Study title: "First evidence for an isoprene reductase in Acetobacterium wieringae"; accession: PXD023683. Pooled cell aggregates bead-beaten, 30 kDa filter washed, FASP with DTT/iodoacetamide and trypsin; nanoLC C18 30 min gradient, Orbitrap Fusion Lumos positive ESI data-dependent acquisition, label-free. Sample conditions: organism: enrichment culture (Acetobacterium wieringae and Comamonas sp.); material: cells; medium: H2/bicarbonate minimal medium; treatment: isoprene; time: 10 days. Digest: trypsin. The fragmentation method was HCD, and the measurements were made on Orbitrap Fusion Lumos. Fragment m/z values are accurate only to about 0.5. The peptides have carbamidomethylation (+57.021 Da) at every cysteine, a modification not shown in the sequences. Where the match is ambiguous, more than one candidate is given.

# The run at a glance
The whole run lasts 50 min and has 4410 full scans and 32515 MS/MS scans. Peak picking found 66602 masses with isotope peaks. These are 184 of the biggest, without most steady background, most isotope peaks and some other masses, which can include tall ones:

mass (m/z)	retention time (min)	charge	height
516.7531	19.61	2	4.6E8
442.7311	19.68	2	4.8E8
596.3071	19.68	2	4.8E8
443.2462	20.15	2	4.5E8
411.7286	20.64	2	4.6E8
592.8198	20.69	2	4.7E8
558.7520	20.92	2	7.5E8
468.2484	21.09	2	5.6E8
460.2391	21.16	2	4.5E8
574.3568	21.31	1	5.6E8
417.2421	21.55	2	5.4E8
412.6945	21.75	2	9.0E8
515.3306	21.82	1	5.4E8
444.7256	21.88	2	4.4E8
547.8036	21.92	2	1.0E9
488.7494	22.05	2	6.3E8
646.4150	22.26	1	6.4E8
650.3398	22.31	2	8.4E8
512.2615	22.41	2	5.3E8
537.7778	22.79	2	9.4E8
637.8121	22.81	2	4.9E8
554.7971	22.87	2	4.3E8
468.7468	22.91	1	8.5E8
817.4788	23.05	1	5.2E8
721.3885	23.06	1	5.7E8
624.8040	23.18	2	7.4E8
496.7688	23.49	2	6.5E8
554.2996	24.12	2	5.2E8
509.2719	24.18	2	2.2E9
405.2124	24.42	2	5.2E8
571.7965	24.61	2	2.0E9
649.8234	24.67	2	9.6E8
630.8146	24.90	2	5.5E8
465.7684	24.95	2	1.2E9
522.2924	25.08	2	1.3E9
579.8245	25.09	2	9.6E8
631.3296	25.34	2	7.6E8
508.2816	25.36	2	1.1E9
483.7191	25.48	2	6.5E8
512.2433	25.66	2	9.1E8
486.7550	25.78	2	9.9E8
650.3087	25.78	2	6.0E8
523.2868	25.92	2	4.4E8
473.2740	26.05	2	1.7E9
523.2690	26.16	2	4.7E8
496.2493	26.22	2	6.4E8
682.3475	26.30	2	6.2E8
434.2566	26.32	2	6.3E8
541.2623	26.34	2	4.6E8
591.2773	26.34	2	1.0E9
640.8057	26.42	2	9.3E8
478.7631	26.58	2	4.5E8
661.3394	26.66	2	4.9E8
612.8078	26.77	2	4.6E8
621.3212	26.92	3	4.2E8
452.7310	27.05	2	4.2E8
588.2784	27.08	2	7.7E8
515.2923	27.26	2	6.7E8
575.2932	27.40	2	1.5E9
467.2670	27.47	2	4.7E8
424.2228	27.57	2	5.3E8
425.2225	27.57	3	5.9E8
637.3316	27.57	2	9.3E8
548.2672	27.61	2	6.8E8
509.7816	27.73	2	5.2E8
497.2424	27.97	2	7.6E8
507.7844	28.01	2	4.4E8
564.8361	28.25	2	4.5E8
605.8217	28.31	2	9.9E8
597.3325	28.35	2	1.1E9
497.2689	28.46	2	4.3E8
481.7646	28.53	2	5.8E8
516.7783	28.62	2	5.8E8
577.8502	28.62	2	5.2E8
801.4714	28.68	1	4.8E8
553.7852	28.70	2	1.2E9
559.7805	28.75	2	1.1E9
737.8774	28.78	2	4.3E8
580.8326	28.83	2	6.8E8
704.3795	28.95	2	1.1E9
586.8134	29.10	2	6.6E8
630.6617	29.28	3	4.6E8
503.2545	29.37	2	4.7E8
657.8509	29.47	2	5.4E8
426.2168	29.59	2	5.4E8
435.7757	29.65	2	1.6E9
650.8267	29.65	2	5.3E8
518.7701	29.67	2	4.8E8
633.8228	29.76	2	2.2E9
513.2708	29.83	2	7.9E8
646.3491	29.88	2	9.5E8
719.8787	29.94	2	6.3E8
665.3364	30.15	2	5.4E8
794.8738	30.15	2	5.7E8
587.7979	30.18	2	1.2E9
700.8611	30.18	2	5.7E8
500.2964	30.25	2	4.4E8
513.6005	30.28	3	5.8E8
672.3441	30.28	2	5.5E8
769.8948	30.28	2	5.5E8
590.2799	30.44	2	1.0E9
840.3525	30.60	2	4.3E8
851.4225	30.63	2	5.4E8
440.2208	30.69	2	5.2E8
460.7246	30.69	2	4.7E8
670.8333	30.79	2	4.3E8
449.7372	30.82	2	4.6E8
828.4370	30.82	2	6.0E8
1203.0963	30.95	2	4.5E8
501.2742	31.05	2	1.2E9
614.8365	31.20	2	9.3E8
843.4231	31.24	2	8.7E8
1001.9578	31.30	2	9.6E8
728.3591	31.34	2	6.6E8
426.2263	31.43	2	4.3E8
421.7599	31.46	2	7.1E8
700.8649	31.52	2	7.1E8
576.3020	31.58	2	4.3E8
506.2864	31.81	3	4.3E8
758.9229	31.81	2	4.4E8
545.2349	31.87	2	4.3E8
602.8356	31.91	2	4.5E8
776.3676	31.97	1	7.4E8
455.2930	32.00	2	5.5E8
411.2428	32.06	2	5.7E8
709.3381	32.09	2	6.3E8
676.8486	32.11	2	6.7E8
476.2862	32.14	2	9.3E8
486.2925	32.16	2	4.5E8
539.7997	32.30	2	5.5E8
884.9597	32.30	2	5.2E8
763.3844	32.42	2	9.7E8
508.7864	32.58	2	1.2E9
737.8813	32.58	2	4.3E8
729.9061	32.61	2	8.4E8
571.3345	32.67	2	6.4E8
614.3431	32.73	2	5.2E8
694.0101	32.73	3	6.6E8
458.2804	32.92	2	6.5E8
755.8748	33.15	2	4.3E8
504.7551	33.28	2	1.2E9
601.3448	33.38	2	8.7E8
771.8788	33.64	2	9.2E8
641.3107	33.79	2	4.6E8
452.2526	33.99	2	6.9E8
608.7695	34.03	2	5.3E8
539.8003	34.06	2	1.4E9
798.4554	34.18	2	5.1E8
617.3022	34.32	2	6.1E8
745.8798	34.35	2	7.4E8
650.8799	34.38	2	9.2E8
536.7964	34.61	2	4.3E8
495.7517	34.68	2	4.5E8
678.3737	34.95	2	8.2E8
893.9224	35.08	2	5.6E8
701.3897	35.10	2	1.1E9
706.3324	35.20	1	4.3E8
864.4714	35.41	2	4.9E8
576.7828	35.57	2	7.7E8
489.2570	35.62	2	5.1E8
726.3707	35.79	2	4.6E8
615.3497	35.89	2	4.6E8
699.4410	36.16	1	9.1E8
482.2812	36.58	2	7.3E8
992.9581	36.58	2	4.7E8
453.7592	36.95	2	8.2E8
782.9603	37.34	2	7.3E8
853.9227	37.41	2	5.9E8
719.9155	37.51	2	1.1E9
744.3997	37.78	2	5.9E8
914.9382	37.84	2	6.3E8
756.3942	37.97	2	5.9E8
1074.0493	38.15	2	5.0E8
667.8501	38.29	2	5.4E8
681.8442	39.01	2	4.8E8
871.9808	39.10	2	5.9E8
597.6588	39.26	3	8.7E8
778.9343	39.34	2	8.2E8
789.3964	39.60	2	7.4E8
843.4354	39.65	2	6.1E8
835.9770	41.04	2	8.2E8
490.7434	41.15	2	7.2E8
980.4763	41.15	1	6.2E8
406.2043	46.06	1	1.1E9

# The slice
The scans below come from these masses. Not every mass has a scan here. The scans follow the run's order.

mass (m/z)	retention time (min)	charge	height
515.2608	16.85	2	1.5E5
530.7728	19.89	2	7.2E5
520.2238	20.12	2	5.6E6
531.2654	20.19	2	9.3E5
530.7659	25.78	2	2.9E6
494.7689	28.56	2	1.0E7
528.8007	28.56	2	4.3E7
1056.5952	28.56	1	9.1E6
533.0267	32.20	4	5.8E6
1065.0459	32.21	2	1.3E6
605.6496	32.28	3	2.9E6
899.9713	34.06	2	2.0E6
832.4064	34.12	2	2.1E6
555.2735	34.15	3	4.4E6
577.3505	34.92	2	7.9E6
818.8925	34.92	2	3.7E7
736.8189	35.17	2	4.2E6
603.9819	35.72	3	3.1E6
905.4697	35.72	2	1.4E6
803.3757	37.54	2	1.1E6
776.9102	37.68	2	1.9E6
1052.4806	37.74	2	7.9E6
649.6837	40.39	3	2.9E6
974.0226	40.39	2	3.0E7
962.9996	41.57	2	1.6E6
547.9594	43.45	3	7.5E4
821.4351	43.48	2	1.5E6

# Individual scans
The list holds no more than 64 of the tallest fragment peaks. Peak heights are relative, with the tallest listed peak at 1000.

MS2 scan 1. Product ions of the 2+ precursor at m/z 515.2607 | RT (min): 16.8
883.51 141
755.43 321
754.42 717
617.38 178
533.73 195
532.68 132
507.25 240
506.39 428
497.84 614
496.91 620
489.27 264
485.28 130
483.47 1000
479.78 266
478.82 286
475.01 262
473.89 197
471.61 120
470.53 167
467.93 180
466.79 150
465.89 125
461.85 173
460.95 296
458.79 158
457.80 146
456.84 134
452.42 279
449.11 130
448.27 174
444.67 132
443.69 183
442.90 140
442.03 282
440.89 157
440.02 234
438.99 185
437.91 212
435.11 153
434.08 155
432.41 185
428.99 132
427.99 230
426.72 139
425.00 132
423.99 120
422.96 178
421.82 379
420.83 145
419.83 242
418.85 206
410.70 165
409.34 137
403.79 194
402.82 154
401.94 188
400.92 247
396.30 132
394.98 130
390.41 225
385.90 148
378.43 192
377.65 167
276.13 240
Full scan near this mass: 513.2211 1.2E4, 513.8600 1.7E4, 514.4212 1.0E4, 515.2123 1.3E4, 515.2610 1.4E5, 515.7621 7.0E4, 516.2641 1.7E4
Peak annotations: 489.27 y4, 617.38 y5, 754.42 y6, 883.51 b7, 276.13 y2 or b2, 506.39 p-H2O++, 755.43 y6 iso1
Possible sequences:
* M(ox)KHQVNEK | 99%

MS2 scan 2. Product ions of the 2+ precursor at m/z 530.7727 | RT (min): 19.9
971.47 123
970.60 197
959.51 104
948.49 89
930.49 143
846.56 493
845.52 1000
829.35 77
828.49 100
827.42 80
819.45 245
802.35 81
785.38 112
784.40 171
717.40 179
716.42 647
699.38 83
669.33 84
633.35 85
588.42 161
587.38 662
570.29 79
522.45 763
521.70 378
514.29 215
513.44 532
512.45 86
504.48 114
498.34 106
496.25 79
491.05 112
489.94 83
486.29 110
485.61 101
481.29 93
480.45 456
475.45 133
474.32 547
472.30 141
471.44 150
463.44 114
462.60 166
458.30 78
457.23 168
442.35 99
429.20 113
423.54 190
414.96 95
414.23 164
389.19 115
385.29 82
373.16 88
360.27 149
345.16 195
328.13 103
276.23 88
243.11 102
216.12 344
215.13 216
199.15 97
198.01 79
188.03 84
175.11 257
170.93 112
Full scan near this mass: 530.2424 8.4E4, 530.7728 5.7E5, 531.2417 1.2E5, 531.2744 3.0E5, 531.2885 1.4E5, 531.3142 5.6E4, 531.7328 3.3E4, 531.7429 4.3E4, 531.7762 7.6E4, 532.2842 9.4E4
Peak annotations: 175.11 y1, 360.27 y3, 474.32 y4, 587.38 y5, 716.42 y6, 845.52 y7, 959.51 y8, 480.45 y8++, 216.12 b2, 345.16 b3, 699.38 y6-NH3, 827.42 y7-H2O, 828.49 y7-NH3, 198.01 b2-H2O, 199.15 b2-NH3, 328.13 b3-NH3, 457.23 b4-NH3 or y4-NH3, 521.70 p-H2O++, 475.45 y4 iso1, 588.42 y5 iso1, 717.40 y6 iso1, 846.56 y7 iso1
Possible sequences:
* TNEELNGKR | 99%

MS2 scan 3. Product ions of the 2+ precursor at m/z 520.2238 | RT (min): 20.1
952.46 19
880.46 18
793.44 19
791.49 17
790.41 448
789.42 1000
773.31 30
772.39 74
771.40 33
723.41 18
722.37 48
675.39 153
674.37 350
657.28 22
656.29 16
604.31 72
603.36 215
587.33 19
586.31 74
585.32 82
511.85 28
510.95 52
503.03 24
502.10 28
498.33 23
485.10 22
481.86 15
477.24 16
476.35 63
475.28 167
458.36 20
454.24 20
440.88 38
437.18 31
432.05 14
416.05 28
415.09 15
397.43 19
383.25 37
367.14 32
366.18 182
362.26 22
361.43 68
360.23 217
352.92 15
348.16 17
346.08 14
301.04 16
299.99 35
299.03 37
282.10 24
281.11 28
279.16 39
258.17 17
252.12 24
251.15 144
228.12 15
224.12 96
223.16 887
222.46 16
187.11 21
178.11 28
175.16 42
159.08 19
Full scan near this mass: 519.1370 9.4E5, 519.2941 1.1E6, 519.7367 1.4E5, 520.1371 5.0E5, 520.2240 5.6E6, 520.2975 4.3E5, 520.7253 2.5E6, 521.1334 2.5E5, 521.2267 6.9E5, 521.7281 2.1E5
Peak annotations: 175.16 y1, 360.23 y3, 475.28 y4, 603.36 y5, 674.37 y6, 789.42 y7, 251.15 b2, 366.18 b3, 437.18 b4, 585.32 y5-H2O, 657.28 y6-NH3, 771.40 y7-H2O, 772.39 y7-NH3, 223.16 a2, 367.14 b3 iso1, 476.35 y4 iso1, 604.31 y5 iso1, 675.39 y6 iso1, 773.31 y7-NH3 iso1, 790.41 y7 iso1
Possible sequences:
* SYDAQDGQR | 99%

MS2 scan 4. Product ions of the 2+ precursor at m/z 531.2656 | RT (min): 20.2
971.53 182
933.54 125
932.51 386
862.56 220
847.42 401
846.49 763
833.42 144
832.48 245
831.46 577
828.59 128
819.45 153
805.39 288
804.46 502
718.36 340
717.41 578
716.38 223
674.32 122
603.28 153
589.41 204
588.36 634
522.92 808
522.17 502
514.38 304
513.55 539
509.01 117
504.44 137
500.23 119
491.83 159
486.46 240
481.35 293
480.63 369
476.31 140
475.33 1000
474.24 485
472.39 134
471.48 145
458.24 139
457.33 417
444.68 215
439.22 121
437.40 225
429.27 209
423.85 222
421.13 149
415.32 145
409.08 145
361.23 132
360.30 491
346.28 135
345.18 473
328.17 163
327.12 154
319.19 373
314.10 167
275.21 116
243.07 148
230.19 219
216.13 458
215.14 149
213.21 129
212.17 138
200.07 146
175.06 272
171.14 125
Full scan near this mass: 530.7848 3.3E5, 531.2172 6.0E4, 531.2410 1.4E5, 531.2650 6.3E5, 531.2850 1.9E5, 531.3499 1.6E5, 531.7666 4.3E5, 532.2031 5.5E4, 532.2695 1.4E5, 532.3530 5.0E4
Relative to scan 2, the neutral mass is about 0.99 Da heavier. Shared peaks include scan 2's b2, b3, y1 and y3.
Peak annotations: 175.06 y1, 360.30 y3, 475.33 y4, 588.36 y5, 717.41 y6, 846.49 y7, 423.85 y7++, 216.13 b2, 345.18 b3, 474.24 b4, 327.12 b3-H2O, 328.17 b3-NH3, 674.32 a6, 522.17 p-H2O++, 361.23 y3 iso1, 476.31 y4 iso1, 589.41 y5 iso1, 718.36 y6 iso1, 847.42 y7 iso1
Possible sequences:
* TNEELN(deam)GKR | 95%

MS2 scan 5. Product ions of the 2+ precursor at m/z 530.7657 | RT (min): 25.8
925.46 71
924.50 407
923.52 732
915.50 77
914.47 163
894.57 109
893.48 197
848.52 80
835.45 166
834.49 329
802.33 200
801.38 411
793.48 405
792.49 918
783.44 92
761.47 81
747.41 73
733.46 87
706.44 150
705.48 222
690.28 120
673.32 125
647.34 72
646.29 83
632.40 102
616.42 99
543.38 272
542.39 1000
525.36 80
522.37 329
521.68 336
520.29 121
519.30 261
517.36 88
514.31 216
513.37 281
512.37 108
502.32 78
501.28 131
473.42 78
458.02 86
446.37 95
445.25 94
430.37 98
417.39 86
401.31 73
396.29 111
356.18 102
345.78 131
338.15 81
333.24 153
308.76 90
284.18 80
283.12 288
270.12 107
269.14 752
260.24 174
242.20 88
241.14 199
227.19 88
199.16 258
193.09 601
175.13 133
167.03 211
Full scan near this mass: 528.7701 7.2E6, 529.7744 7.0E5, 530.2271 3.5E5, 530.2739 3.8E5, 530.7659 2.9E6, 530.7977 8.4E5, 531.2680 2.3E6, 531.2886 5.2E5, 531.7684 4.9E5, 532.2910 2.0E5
Peak annotations: 260.24 y2, 445.25 y4, 542.39 y5, 705.48 y6, 792.49 y7, 923.52 y8, 269.14 b2, 356.18 b3, 519.30 b4, 616.42 b5, 673.32 b6, 801.38 b7, 401.31 b7++, 914.47 b8, 525.36 y5-NH3, 338.15 b3-H2O, 501.28 b4-H2O, 783.44 b7-H2O, 241.14 a2, 521.68 p-H2O++, 520.29 b4 iso1, 543.38 y5 iso1, 793.48 y7 iso1, 802.33 b7 iso1, 915.50 b8 iso1, 924.50 y8 iso1
Possible sequences:
* HMSYPGQLK | 99%

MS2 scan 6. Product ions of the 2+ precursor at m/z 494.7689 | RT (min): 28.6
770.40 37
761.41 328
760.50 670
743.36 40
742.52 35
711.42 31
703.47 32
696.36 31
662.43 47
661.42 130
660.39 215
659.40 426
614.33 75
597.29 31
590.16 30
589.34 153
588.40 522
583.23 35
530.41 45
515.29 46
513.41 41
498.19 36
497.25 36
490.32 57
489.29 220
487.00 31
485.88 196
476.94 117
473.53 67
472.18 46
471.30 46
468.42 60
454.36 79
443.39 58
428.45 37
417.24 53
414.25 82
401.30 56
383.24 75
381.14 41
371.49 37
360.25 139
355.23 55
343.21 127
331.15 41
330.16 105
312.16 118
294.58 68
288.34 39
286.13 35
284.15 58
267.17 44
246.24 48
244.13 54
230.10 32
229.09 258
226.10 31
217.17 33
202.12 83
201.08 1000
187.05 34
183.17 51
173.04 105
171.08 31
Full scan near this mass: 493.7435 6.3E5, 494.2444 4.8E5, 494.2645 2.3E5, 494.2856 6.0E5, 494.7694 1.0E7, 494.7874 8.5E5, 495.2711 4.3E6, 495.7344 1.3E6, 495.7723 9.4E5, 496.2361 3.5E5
Peak annotations: 246.24 y2, 360.25 y3, 489.29 y4, 588.40 y5, 659.40 y6, 760.50 y7, 229.09 b2, 330.16 b3, 401.30 b4, 743.36 b7, 343.21 y3-NH3, 471.30 y4-H2O, 742.52 y7-H2O, 312.16 b3-H2O, 383.24 b4-H2O, 201.08 a2, 485.88 p-H2O++, 490.32 y4 iso1, 589.34 y5 iso1, 660.39 y6 iso1, 761.41 y7 iso1
Possible sequences:
* DLTAVENVK | 99%

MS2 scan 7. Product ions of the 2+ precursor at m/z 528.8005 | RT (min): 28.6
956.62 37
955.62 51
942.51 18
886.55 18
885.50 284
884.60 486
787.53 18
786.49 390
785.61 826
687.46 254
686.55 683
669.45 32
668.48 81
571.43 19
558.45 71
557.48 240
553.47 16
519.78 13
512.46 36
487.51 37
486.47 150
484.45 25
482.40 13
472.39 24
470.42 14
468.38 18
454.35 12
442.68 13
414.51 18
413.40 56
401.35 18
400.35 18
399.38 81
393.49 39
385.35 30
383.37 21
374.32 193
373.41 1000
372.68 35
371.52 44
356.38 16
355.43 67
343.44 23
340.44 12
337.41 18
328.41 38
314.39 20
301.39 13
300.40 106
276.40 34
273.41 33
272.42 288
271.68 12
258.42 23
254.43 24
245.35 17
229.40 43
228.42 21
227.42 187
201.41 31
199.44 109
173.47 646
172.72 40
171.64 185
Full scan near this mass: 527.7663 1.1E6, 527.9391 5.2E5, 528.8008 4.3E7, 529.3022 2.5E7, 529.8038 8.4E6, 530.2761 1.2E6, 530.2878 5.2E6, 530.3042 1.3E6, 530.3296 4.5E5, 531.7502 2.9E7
Peak annotations: 276.40 y2, 373.41 y3, 486.47 y4, 557.48 y5, 686.55 y6, 785.61 y7, 393.49 y7++, 884.60 y8, 955.62 y9, 173.47 b2, 272.42 b3, 371.52 b4, 258.42 y2-H2O, 355.43 y3-H2O, 668.48 y6-H2O, 254.43 b3-H2O, 343.44 a4, 472.39 a5, 374.32 y3 iso1, 487.51 y4 iso1, 558.45 y5 iso1, 687.46 y6 iso1, 786.49 y7 iso1, 885.50 y8 iso1, 956.62 y9 iso1
Possible sequences:
* TAVVEALPEK | 99%

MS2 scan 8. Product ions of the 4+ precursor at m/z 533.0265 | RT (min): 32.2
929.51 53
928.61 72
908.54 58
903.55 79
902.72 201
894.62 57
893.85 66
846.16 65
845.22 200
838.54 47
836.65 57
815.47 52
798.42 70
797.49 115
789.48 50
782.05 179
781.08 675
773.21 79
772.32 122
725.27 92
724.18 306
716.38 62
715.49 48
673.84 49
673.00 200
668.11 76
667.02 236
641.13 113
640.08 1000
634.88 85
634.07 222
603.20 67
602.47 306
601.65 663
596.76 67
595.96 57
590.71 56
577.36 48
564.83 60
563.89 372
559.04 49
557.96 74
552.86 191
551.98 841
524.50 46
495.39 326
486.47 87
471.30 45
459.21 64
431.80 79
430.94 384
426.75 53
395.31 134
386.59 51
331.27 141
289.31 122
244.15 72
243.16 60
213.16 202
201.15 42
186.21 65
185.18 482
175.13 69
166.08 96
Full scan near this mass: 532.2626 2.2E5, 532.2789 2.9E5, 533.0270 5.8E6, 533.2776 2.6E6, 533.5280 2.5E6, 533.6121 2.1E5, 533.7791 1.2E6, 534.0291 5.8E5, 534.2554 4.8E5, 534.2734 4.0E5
Peak annotations: 175.13 y1, 331.27 y2, 166.08 y2++, 577.36 y4, 289.31 y4++, 789.48 y6, 430.94 y7++, 495.39 y8++, 551.98 y9++, 601.65 y10++, 667.02 y11++, 724.18 y12++, 781.08 y13++, 845.22 y14++, 563.89 y14+++, 902.72 y15++, 640.08 y16+++, 673.00 y17+++, 213.16 b2, 797.49 b7, 928.61 b8, 185.18 a2, 395.31 y6++ or y10-H2O+++, 798.42 b7 iso1, 929.51 b8 iso1
Possible sequences:
* LVLDKNNMVIEAPDMDRR | 99%

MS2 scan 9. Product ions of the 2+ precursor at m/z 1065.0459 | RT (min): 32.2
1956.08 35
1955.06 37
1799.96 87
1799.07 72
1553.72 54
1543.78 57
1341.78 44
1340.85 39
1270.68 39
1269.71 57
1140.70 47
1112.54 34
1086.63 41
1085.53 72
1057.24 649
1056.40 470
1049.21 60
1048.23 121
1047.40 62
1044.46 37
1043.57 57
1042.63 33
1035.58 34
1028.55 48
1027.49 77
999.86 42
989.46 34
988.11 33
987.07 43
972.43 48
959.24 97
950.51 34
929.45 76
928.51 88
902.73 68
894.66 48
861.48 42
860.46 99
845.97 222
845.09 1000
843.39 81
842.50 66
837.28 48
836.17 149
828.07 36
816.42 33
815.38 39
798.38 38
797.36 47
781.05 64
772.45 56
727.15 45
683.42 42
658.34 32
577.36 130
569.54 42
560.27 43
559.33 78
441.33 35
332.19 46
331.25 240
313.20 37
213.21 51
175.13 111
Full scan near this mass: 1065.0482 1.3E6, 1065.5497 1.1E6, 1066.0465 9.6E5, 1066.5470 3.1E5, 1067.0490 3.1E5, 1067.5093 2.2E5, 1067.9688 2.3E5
The same neutral mass as scan 8, at another charge and at about the same time. Shared peaks include scan 8's b2, b7, b8, y1, y2, y4, y13++ and y14++.
Peak annotations: 175.13 y1, 331.25 y2, 577.36 y4, 860.46 y7, 989.46 y8, 781.05 y13++, 845.09 y14++, 959.24 y16++, 213.21 b2, 441.33 b4, 569.54 b5, 683.42 b6, 797.36 b7, 928.51 b8, 1027.49 b9, 1140.70 b10, 1269.71 b11, 1340.85 b12, 1955.06 b17, 313.20 y2-H2O, 559.33 y4-H2O, 843.39 y7-NH3, 972.43 y8-NH3, 1085.53 y9-NH3, 1543.78 y13-NH3, 836.17 y14-H2O++, 1056.40 p-H2O++, 861.48 y7 iso1, 1028.55 b9 iso1, 1086.63 y9-NH3 iso1, 1270.68 b11 iso1, 1956.08 b17 iso1
Possible sequences:
* LVLDKNNMVIEAPDMDRR | 99%

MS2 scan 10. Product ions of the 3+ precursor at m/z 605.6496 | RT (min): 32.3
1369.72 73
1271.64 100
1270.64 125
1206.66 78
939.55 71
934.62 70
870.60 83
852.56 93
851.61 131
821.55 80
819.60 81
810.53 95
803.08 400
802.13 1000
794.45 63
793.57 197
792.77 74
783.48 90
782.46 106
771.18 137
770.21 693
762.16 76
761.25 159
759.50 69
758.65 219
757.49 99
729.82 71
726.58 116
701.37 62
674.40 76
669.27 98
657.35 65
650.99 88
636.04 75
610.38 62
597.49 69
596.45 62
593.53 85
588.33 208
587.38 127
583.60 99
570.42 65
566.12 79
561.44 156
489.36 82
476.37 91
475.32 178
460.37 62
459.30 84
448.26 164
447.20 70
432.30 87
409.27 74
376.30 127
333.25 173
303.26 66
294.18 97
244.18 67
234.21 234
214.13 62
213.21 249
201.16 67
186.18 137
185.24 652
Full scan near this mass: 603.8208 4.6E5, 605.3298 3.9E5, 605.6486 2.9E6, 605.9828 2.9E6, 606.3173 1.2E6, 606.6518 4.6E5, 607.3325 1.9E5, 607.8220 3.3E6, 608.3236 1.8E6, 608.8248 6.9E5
Peak annotations: 234.21 y2, 333.25 y3, 448.26 y4, 561.44 y5, 674.40 y6, 821.55 y7, 934.62 y8, 593.53 y10++, 650.99 y11++, 701.37 y12++, 729.82 y13++, 758.65 y14++, 802.13 y15++, 851.61 y16++, 213.21 b2, 657.35 y6-NH3, 432.30 b9-H2O++, 782.46 b15-H2O++, 185.24 a2
Possible sequences:
* IVSGGTDNHLM(ox)LLDVSK | 99%

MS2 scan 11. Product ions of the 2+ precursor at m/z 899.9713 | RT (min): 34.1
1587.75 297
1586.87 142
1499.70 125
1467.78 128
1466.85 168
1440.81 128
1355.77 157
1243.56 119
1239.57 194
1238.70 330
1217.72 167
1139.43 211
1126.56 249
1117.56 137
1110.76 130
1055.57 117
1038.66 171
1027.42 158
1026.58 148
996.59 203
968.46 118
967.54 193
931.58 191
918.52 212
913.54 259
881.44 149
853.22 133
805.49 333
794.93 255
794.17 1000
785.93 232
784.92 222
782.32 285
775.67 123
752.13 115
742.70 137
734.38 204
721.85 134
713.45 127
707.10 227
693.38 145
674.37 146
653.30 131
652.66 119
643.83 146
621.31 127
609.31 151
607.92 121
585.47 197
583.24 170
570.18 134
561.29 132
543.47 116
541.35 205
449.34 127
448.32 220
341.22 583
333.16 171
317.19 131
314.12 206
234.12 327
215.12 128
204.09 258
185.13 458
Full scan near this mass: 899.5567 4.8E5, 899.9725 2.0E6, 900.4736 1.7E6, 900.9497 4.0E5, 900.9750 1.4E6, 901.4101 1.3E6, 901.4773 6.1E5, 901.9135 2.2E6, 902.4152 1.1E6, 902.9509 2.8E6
Compared with scan 10, this peptide measures about 16.00 Da lighter. Recurring here: that scan's y2, y3, y4, y5 and y6. Moved by the same mass, divided by the ion's charge: scan 10's y7 to 805.49, y8 to 918.52, y10++ to 585.47, y12++ to 693.38, y13++ to 721.85.
Peak annotations: 234.12 y2, 333.16 y3, 448.32 y4, 561.29 y5, 674.37 y6, 805.49 y7, 918.52 y8, 1055.57 y9, 585.47 y10++, 693.38 y12++, 721.85 y13++, 1499.70 y14, 1586.87 y15, 794.17 y15++, 881.44 b9, 1238.70 b12, 1466.85 b14, 185.13 a2, 1239.57 b12 iso1, 1467.78 b14 iso1
Possible sequences:
* IVSGGTDNHLMLLDVSK | 99%

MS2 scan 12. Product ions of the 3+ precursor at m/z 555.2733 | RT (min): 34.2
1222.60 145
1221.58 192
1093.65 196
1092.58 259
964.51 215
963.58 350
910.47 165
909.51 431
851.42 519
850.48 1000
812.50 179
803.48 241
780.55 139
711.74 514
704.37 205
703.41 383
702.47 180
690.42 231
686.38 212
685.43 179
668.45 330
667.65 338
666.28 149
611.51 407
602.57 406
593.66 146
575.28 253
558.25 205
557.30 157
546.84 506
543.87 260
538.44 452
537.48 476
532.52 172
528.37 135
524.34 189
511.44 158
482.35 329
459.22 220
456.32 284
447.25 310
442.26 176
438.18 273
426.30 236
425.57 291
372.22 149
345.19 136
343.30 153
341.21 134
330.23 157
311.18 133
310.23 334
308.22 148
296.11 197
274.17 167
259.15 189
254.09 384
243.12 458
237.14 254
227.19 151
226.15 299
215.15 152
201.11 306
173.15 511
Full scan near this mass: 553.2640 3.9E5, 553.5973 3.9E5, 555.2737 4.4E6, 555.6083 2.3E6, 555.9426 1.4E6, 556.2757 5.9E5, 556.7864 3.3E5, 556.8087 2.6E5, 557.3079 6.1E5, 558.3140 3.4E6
Peak annotations: 310.23 y2, 447.25 y3, 575.28 y4, 703.41 y5, 850.48 y6, 963.58 y7, 482.35 y7++, 1092.58 y8, 546.84 y8++, 1221.58 y9, 611.51 y9++, 667.65 y10++, 711.74 y11++, 243.12 b2, 330.23 b3, 557.30 y4-H2O, 685.43 y5-H2O, 686.38 y5-NH3, 702.47 y11-H2O++, 226.15 b2-NH3, 215.15 a2, 704.37 y5 iso1, 851.42 y6 iso1, 964.51 y7 iso1, 1093.65 y8 iso1, 1222.60 y9 iso1
Possible sequences:
* NQSLEEIFQQHYK | 99%

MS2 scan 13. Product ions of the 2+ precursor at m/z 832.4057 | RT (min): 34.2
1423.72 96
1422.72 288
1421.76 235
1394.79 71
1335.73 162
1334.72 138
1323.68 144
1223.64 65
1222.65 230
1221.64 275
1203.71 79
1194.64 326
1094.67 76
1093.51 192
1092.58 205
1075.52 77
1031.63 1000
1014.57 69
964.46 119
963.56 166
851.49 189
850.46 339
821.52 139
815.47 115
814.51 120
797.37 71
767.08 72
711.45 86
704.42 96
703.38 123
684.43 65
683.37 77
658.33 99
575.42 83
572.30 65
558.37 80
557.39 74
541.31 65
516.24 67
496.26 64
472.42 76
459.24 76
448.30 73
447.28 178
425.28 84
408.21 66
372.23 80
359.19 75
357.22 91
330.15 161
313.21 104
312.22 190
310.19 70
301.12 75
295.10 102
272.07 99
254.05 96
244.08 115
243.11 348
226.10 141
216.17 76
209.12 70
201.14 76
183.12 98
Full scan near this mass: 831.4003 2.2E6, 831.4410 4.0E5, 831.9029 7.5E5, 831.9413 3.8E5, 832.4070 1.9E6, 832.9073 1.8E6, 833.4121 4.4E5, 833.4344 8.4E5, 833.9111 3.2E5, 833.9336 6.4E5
Same neutral mass as scan 12, in a different charge state and at about the same time. Shared peaks include scan 12's y3, y4, y5, y6, y7, y8, y9 and y11++.
Peak annotations: 310.19 y2, 447.28 y3, 575.42 y4, 703.38 y5, 850.46 y6, 963.56 y7, 1092.58 y8, 1221.64 y9, 1334.72 y10, 1421.76 y11, 711.45 y11++, 243.11 b2, 330.15 b3, 572.30 b5, 814.51 b7, 557.39 y4-H2O, 558.37 y4-NH3, 1075.52 y8-NH3, 1203.71 y9-H2O, 226.10 b2-NH3, 312.22 b3-H2O, 425.28 b4-H2O, 683.37 b6-H2O, 797.37 b7-NH3, 448.30 y3 iso1, 851.49 y6 iso1, 964.46 y7 iso1, 1222.65 y9 iso1
Possible sequences:
* NQSLEEIFQQHYK | 99%

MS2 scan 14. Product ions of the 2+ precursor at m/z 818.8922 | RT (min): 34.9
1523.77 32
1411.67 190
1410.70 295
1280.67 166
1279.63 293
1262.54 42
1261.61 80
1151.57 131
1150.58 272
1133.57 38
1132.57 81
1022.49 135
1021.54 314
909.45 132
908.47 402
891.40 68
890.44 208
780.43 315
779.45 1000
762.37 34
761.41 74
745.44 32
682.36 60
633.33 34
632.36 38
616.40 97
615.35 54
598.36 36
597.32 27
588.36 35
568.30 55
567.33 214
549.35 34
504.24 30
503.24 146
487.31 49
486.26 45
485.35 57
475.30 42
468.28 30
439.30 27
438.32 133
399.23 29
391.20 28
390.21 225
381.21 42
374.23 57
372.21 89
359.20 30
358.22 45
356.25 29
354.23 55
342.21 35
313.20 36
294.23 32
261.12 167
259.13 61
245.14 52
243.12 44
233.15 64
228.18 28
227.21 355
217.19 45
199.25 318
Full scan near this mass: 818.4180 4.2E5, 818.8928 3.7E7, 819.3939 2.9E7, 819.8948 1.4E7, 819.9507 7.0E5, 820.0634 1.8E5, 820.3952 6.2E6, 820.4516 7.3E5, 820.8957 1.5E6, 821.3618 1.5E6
Peak annotations: 294.23 y2, 381.21 y3, 438.32 y4, 567.33 y5, 682.36 y6, 779.45 y7, 390.21 y7++, 908.47 y8, 1021.54 y9, 1150.58 y10, 1279.63 y11, 1410.70 y12, 1523.77 y13, 227.21 b2, 358.22 b3, 487.31 b4, 616.40 b5, 549.35 y5-H2O, 761.41 y7-H2O, 890.44 y8-H2O, 1132.57 y10-H2O, 1261.61 y11-H2O, 598.36 b5-H2O, 199.25 a2, 588.36 a5, 439.30 y4 iso1, 568.30 y5 iso1, 780.43 y7 iso1, 909.45 y8 iso1, 1022.49 y9 iso1, 1151.57 y10 iso1, 1280.67 y11 iso1, 1411.67 y12 iso1
Possible sequences:
* ILMEEIEPDEGSFK | 99%

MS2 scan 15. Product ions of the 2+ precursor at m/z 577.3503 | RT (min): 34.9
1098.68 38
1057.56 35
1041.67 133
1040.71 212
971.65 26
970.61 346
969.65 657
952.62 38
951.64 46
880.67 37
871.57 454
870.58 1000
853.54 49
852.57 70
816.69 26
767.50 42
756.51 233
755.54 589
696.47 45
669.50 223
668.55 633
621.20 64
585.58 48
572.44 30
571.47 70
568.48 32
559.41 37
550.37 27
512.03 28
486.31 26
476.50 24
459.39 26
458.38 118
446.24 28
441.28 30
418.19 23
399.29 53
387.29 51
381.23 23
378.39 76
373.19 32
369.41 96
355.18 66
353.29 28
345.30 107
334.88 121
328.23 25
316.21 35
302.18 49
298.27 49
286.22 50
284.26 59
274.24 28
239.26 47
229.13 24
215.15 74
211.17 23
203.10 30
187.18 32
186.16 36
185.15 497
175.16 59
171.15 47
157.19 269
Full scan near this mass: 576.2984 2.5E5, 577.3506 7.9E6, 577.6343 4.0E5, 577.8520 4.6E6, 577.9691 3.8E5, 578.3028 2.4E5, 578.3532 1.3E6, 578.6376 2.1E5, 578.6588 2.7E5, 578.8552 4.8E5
Peak annotations: 175.16 y1, 274.24 y2, 345.30 y3, 458.38 y4, 571.47 y5, 668.55 y6, 334.88 y6++, 755.54 y7, 378.39 y7++, 870.58 y8, 969.65 y9, 1040.71 y10, 185.15 b2, 284.26 b3, 399.29 b4, 486.31 b5, 696.47 b7, 880.67 b9, 328.23 y3-NH3, 369.41 y7-H2O++, 381.23 b4-H2O, 157.19 a2 or y1-H2O, 568.48 p-H2O++, 459.39 y4 iso1, 572.44 y5 iso1, 669.50 y6 iso1, 756.51 y7 iso1, 871.57 y8 iso1, 970.61 y9 iso1, 1041.67 y10 iso1
Possible sequences:
* LAVDSPIIAVR | 99%

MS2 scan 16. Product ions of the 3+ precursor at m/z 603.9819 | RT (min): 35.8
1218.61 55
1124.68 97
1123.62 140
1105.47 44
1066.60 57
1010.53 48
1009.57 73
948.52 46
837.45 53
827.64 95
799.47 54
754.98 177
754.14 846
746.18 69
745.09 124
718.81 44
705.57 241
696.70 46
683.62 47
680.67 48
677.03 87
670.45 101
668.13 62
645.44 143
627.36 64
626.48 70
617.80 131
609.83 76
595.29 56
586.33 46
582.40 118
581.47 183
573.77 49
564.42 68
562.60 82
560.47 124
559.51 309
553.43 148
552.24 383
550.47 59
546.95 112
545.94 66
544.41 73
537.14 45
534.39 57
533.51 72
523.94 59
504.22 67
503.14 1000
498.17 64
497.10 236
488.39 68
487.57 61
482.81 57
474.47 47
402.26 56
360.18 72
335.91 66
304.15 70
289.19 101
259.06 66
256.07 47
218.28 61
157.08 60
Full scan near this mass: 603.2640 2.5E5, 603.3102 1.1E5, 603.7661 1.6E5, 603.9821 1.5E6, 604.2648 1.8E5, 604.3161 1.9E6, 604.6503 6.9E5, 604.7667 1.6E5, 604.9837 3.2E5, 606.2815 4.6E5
Peak annotations: 218.28 y2, 289.19 y3, 402.26 y4, 670.45 y6, 335.91 y6++, 799.47 y7, 1009.57 y9, 1066.60 y10, 1123.62 y11, 562.60 y11++, 626.48 y12++, 677.03 y13++, 705.57 y14++, 754.14 y15++, 503.14 y15+++, 827.64 y16++, 552.24 y16+++, 157.08 b2, 304.15 b3, 559.51 b6, 745.09 y15-H2O++, 617.80 y12-NH3++ or y12-H2O++, 560.47 b6 iso1, 1010.53 y9 iso1, 1124.68 y11 iso1
Possible sequences:
* GVFPGTQGGPLEHMIAAK | 99%

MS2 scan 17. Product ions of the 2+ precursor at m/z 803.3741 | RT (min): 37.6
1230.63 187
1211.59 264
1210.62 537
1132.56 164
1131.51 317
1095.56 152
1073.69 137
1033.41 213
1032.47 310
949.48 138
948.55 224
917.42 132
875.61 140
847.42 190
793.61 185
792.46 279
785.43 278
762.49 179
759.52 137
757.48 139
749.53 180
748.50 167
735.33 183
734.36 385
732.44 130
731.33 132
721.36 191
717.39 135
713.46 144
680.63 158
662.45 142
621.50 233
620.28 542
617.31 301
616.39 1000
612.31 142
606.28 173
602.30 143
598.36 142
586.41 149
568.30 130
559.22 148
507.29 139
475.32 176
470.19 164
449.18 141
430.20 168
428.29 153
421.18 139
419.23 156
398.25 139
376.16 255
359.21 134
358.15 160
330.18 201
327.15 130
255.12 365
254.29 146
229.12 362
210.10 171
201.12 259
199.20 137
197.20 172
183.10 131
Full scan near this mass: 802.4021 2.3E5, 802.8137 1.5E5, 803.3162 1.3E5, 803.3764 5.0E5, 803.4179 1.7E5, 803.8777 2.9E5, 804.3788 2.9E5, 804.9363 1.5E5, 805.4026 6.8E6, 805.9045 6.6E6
Peak annotations: 616.39 y6, 731.33 y7, 917.42 y8, 1032.47 y9, 1131.51 y10, 1230.63 y11, 229.12 b2, 376.16 b3, 475.32 b4, 330.18 y3-NH3, 598.36 y6-H2O, 358.15 b3-H2O, 201.12 a2, 847.42 a7, 617.31 y6 iso1, 1033.41 y9 iso1, 1132.56 y10 iso1
Possible sequences:
* EVFVVDWDPGDAEK | 90%

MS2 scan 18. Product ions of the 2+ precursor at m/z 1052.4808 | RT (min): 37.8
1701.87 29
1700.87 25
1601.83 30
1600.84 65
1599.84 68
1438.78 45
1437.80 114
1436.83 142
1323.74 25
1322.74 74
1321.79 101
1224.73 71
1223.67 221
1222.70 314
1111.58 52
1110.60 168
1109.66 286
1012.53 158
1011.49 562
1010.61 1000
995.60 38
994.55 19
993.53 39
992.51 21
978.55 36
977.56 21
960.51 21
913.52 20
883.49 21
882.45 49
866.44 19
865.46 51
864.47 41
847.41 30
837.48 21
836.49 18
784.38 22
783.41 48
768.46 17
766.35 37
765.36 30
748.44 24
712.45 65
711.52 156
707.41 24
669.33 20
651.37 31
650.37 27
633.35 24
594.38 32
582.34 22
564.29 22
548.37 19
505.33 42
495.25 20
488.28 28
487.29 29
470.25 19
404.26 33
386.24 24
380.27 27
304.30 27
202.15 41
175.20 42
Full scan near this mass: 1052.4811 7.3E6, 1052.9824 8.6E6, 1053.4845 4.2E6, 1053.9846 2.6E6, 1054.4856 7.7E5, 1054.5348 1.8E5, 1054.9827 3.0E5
Peak annotations: 175.20 y1, 304.30 y2, 548.37 y4, 711.52 y5, 913.52 y7, 1010.61 y8, 1109.66 y9, 1222.70 y10, 1321.79 y11, 1436.83 y12, 1599.84 y13, 1700.87 y14, 202.15 b2, 404.26 b4, 505.33 b5, 783.41 b7, 882.45 b8, 992.51 y8-H2O, 993.53 y8-NH3, 386.24 b4-H2O, 487.29 b5-H2O, 650.37 b6-H2O, 651.37 b6-NH3, 765.36 b7-H2O, 766.35 b7-NH3, 864.47 b8-H2O, 865.46 b8-NH3, 977.56 b9-H2O, 978.55 b9-NH3, 712.45 y5 iso1, 784.38 b7 iso1, 866.44 b8-NH3 iso1, 883.49 b8 iso1, 994.55 y8-NH3 iso1, 1011.49 y8 iso1, 1110.60 y9 iso1, 1223.67 y10 iso1, 1322.74 y11 iso1, 1437.80 y12 iso1, 1600.84 y13 iso1, 1701.87 y14 iso1
Possible sequences:
* NSSDTYDVLVPSDYMIER | 99%

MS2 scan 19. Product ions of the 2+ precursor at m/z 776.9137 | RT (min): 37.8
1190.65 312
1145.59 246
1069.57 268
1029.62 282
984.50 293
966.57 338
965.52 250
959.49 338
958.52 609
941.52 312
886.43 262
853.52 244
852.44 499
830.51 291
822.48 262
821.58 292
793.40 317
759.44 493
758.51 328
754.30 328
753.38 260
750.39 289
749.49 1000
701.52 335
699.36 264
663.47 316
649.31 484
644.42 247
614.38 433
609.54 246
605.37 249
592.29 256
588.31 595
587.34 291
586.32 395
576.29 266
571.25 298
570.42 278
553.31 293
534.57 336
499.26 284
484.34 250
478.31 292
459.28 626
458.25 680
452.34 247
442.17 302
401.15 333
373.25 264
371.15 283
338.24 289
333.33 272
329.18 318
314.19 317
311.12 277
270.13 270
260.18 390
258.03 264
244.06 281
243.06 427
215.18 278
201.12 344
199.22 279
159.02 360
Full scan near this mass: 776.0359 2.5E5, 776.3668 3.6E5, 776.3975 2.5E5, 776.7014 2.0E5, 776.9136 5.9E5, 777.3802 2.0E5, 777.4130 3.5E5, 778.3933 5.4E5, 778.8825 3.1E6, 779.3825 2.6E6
Peak annotations: 260.18 y2, 588.31 y5, 701.52 y6, 830.51 y7, 958.52 y8, 338.24 b3, 852.44 b7, 965.52 b8, 371.15 y3-NH3, 571.25 y5-NH3, 1069.57 y9-NH3, 853.52 b7 iso1, 959.49 y8 iso1
Possible sequences:
* (pyro)-QLLEQQEIEAQIK | 99%

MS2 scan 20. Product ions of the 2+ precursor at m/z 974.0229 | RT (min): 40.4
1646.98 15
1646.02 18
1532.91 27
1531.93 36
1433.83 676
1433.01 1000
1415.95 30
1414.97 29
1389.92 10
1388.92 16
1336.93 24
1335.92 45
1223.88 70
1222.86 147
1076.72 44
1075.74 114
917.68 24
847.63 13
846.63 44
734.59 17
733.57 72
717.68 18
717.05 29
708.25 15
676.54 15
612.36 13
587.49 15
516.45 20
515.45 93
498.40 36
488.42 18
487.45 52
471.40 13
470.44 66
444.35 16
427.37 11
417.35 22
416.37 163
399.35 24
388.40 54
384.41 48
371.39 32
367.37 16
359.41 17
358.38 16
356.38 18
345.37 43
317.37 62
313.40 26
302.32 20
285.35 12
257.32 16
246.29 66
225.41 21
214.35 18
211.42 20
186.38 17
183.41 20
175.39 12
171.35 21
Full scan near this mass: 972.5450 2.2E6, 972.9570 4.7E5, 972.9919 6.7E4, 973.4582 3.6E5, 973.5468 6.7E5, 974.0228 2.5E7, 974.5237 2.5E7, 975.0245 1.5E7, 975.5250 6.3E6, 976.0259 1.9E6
Peak annotations: 246.29 y2, 359.41 y3, 676.54 y6, 733.57 y7, 846.63 y8, 917.68 y9, 1075.74 y11, 1222.86 y12, 1335.92 y13, 1433.01 y14, 717.05 y14++, 1531.93 y15, 171.35 b2, 302.32 b3, 416.37 b4, 515.45 b5, 470.44 y4-H2O, 1414.97 y14-H2O, 1415.95 y14-NH3, 399.35 b4-NH3, 498.40 b5-NH3, 388.40 a4, 487.45 a5, 417.35 b4 iso1, 516.45 b5 iso1, 734.59 y7 iso1, 847.63 y8 iso1, 1076.72 y11 iso1, 1223.88 y12 iso1, 1336.93 y13 iso1, 1433.83 y14 iso1, 1532.91 y15 iso1
Possible sequences:
* VAMNVPIFTGALGSTEIAR | 99%

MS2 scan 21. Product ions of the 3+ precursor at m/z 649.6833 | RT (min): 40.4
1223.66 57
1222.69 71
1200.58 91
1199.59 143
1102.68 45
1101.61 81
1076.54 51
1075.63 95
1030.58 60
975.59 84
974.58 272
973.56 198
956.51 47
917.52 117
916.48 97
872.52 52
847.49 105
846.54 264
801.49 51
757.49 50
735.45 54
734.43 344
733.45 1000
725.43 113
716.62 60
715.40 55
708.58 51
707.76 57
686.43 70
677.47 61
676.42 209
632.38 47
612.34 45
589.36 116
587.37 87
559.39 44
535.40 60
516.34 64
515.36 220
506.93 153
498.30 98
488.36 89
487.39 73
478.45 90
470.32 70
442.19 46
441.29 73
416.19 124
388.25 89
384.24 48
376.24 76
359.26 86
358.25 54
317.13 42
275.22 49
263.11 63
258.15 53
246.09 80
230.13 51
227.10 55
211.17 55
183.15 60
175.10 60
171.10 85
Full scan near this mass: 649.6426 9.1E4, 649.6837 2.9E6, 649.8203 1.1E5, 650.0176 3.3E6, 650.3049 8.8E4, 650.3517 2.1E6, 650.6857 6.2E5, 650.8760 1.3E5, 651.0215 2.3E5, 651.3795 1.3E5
The same neutral mass as scan 20, at another charge and at about the same time. The peaks in common include that scan's y2, y3, y6, y7, y8, y9, y11 and y12.
Peak annotations: 175.10 y1, 246.09 y2, 359.26 y3, 488.36 y4, 589.36 y5, 676.42 y6, 733.45 y7, 846.54 y8, 917.52 y9, 974.58 y10, 1075.63 y11, 1222.69 y12, 171.10 b2, 416.19 b4, 515.36 b5, 612.34 b6, 725.43 b7, 872.52 b8, 973.56 b9, 1030.58 b10, 1101.61 b11, 470.32 y4-H2O, 715.40 y7-H2O, 757.49 y15-H2O++, 498.30 b5-NH3, 478.45 b9-H2O++, 506.93 b10-H2O++, 388.25 a4, 516.34 b5 iso1, 677.47 y6 iso1, 734.43 y7 iso1, 847.49 y8 iso1, 975.59 y10 iso1, 1076.54 y11 iso1, 1102.68 b11 iso1, 1223.66 y12 iso1
Possible sequences:
* VAMNVPIFTGALGSTEIAR | 99%

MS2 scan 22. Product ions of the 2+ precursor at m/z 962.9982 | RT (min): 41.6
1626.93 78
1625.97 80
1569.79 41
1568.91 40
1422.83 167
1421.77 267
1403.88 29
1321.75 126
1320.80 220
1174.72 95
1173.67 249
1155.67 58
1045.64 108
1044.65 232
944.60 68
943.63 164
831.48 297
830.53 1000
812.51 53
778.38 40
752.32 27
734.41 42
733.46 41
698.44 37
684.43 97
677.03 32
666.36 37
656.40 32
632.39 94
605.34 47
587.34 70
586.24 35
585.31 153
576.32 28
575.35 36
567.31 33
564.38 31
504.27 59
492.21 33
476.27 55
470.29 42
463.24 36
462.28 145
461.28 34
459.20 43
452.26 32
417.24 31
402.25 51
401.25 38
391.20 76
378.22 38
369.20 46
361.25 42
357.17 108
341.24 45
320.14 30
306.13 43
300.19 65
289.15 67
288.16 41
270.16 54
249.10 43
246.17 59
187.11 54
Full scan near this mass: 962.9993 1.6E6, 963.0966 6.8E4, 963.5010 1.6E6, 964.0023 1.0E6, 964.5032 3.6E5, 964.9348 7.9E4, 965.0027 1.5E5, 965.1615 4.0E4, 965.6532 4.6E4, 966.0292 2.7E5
Peak annotations: 246.17 y2, 361.25 y3, 462.28 y4, 575.35 y5, 632.39 y6, 733.46 y7, 830.53 y8, 943.63 y9, 1044.65 y10, 1173.67 y11, 1320.80 y12, 1421.77 y13, 1568.91 y14, 1625.97 y15, 187.11 b2, 300.19 b3, 357.17 b4, 504.27 b5, 605.34 b6, 752.32 b7, 812.51 y8-H2O, 1155.67 y11-H2O, 1403.88 y13-H2O, 734.41 b7-H2O, 476.27 a5, 463.24 y4 iso1, 831.48 y8 iso1, 944.60 y9 iso1, 1045.64 y10 iso1, 1174.72 y11 iso1, 1321.75 y12 iso1, 1422.83 y13 iso1, 1569.79 y14 iso1, 1626.93 y15 iso1
Possible sequences:
* DAIGFTFETLPTGITDVK | 99%

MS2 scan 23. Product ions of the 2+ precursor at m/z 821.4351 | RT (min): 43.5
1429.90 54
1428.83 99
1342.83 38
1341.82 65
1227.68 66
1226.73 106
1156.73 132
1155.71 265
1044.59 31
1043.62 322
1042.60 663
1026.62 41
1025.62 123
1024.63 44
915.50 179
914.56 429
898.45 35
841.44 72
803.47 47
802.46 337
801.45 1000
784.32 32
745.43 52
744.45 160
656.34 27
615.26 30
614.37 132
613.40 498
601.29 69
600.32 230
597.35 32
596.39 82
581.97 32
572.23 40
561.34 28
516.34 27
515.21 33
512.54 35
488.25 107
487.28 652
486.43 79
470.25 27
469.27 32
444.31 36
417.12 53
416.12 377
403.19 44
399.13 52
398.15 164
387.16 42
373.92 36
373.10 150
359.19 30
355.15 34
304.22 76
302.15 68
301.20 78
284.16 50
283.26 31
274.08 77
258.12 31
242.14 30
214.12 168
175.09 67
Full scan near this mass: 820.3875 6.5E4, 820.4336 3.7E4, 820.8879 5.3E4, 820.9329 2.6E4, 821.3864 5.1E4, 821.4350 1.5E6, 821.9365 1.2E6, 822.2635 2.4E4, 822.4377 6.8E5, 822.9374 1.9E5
Peak annotations: 175.09 y1, 304.22 y2, 403.19 y3, 516.34 y4, 613.40 y5, 744.45 y6, 801.45 y7, 914.56 y8, 1042.60 y9, 1155.71 y10, 1226.73 y11, 1341.82 y12, 1428.83 y13, 214.12 b2, 301.20 b3, 416.12 b4, 487.28 b5, 600.32 b6, 841.44 b8, 898.45 b9, 596.39 y5-NH3, 1024.63 y9-H2O, 1025.62 y9-NH3, 283.26 b3-H2O, 284.16 b3-NH3, 398.15 b4-H2O, 469.27 b5-H2O, 399.13 b4-H2O iso1, 417.12 b4 iso1, 488.25 b5 iso1, 597.35 y5-NH3 iso1, 601.29 b6 iso1, 614.37 y5 iso1, 745.43 y6 iso1, 802.46 y7 iso1, 915.50 y8 iso1, 1026.62 y9-NH3 iso1, 1043.62 y9 iso1, 1156.73 y10 iso1, 1227.68 y11 iso1, 1342.83 y12 iso1, 1429.90 y13 iso1
Possible sequences:
* (carb)-AVSDAIQLGMPLVER | 85%

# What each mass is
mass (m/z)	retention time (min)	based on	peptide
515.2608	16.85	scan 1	M(ox)KHQVNEK
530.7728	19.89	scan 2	TNEELNGKR
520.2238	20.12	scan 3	SYDAQDGQR
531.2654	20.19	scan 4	TNEELN(deam)GKR
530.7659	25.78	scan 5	HMSYPGQLK
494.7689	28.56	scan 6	DLTAVENVK
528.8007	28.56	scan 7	TAVVEALPEK
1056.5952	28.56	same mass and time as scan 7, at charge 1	TAVVEALPEK
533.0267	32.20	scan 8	LVLDKNNMVIEAPDMDRR
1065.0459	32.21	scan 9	LVLDKNNMVIEAPDMDRR
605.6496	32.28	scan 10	IVSGGTDNHLM(ox)LLDVSK
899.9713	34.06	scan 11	IVSGGTDNHLMLLDVSK
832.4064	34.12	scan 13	NQSLEEIFQQHYK
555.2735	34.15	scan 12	NQSLEEIFQQHYK
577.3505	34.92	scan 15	LAVDSPIIAVR
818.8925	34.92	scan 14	ILMEEIEPDEGSFK
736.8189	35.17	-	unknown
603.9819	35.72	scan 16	GVFPGTQGGPLEHMIAAK
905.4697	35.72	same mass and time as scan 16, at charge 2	GVFPGTQGGPLEHMIAAK
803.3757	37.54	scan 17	EVFVVDWDPGDAEK
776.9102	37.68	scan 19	(pyro)-QLLEQQEIEAQIK
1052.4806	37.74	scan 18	NSSDTYDVLVPSDYMIER
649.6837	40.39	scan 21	VAMNVPIFTGALGSTEIAR
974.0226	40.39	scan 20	VAMNVPIFTGALGSTEIAR
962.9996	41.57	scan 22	DAIGFTFETLPTGITDVK
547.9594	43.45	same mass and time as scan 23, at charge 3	(carb)-AVSDAIQLGMPLVER
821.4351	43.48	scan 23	(carb)-AVSDAIQLGMPLVER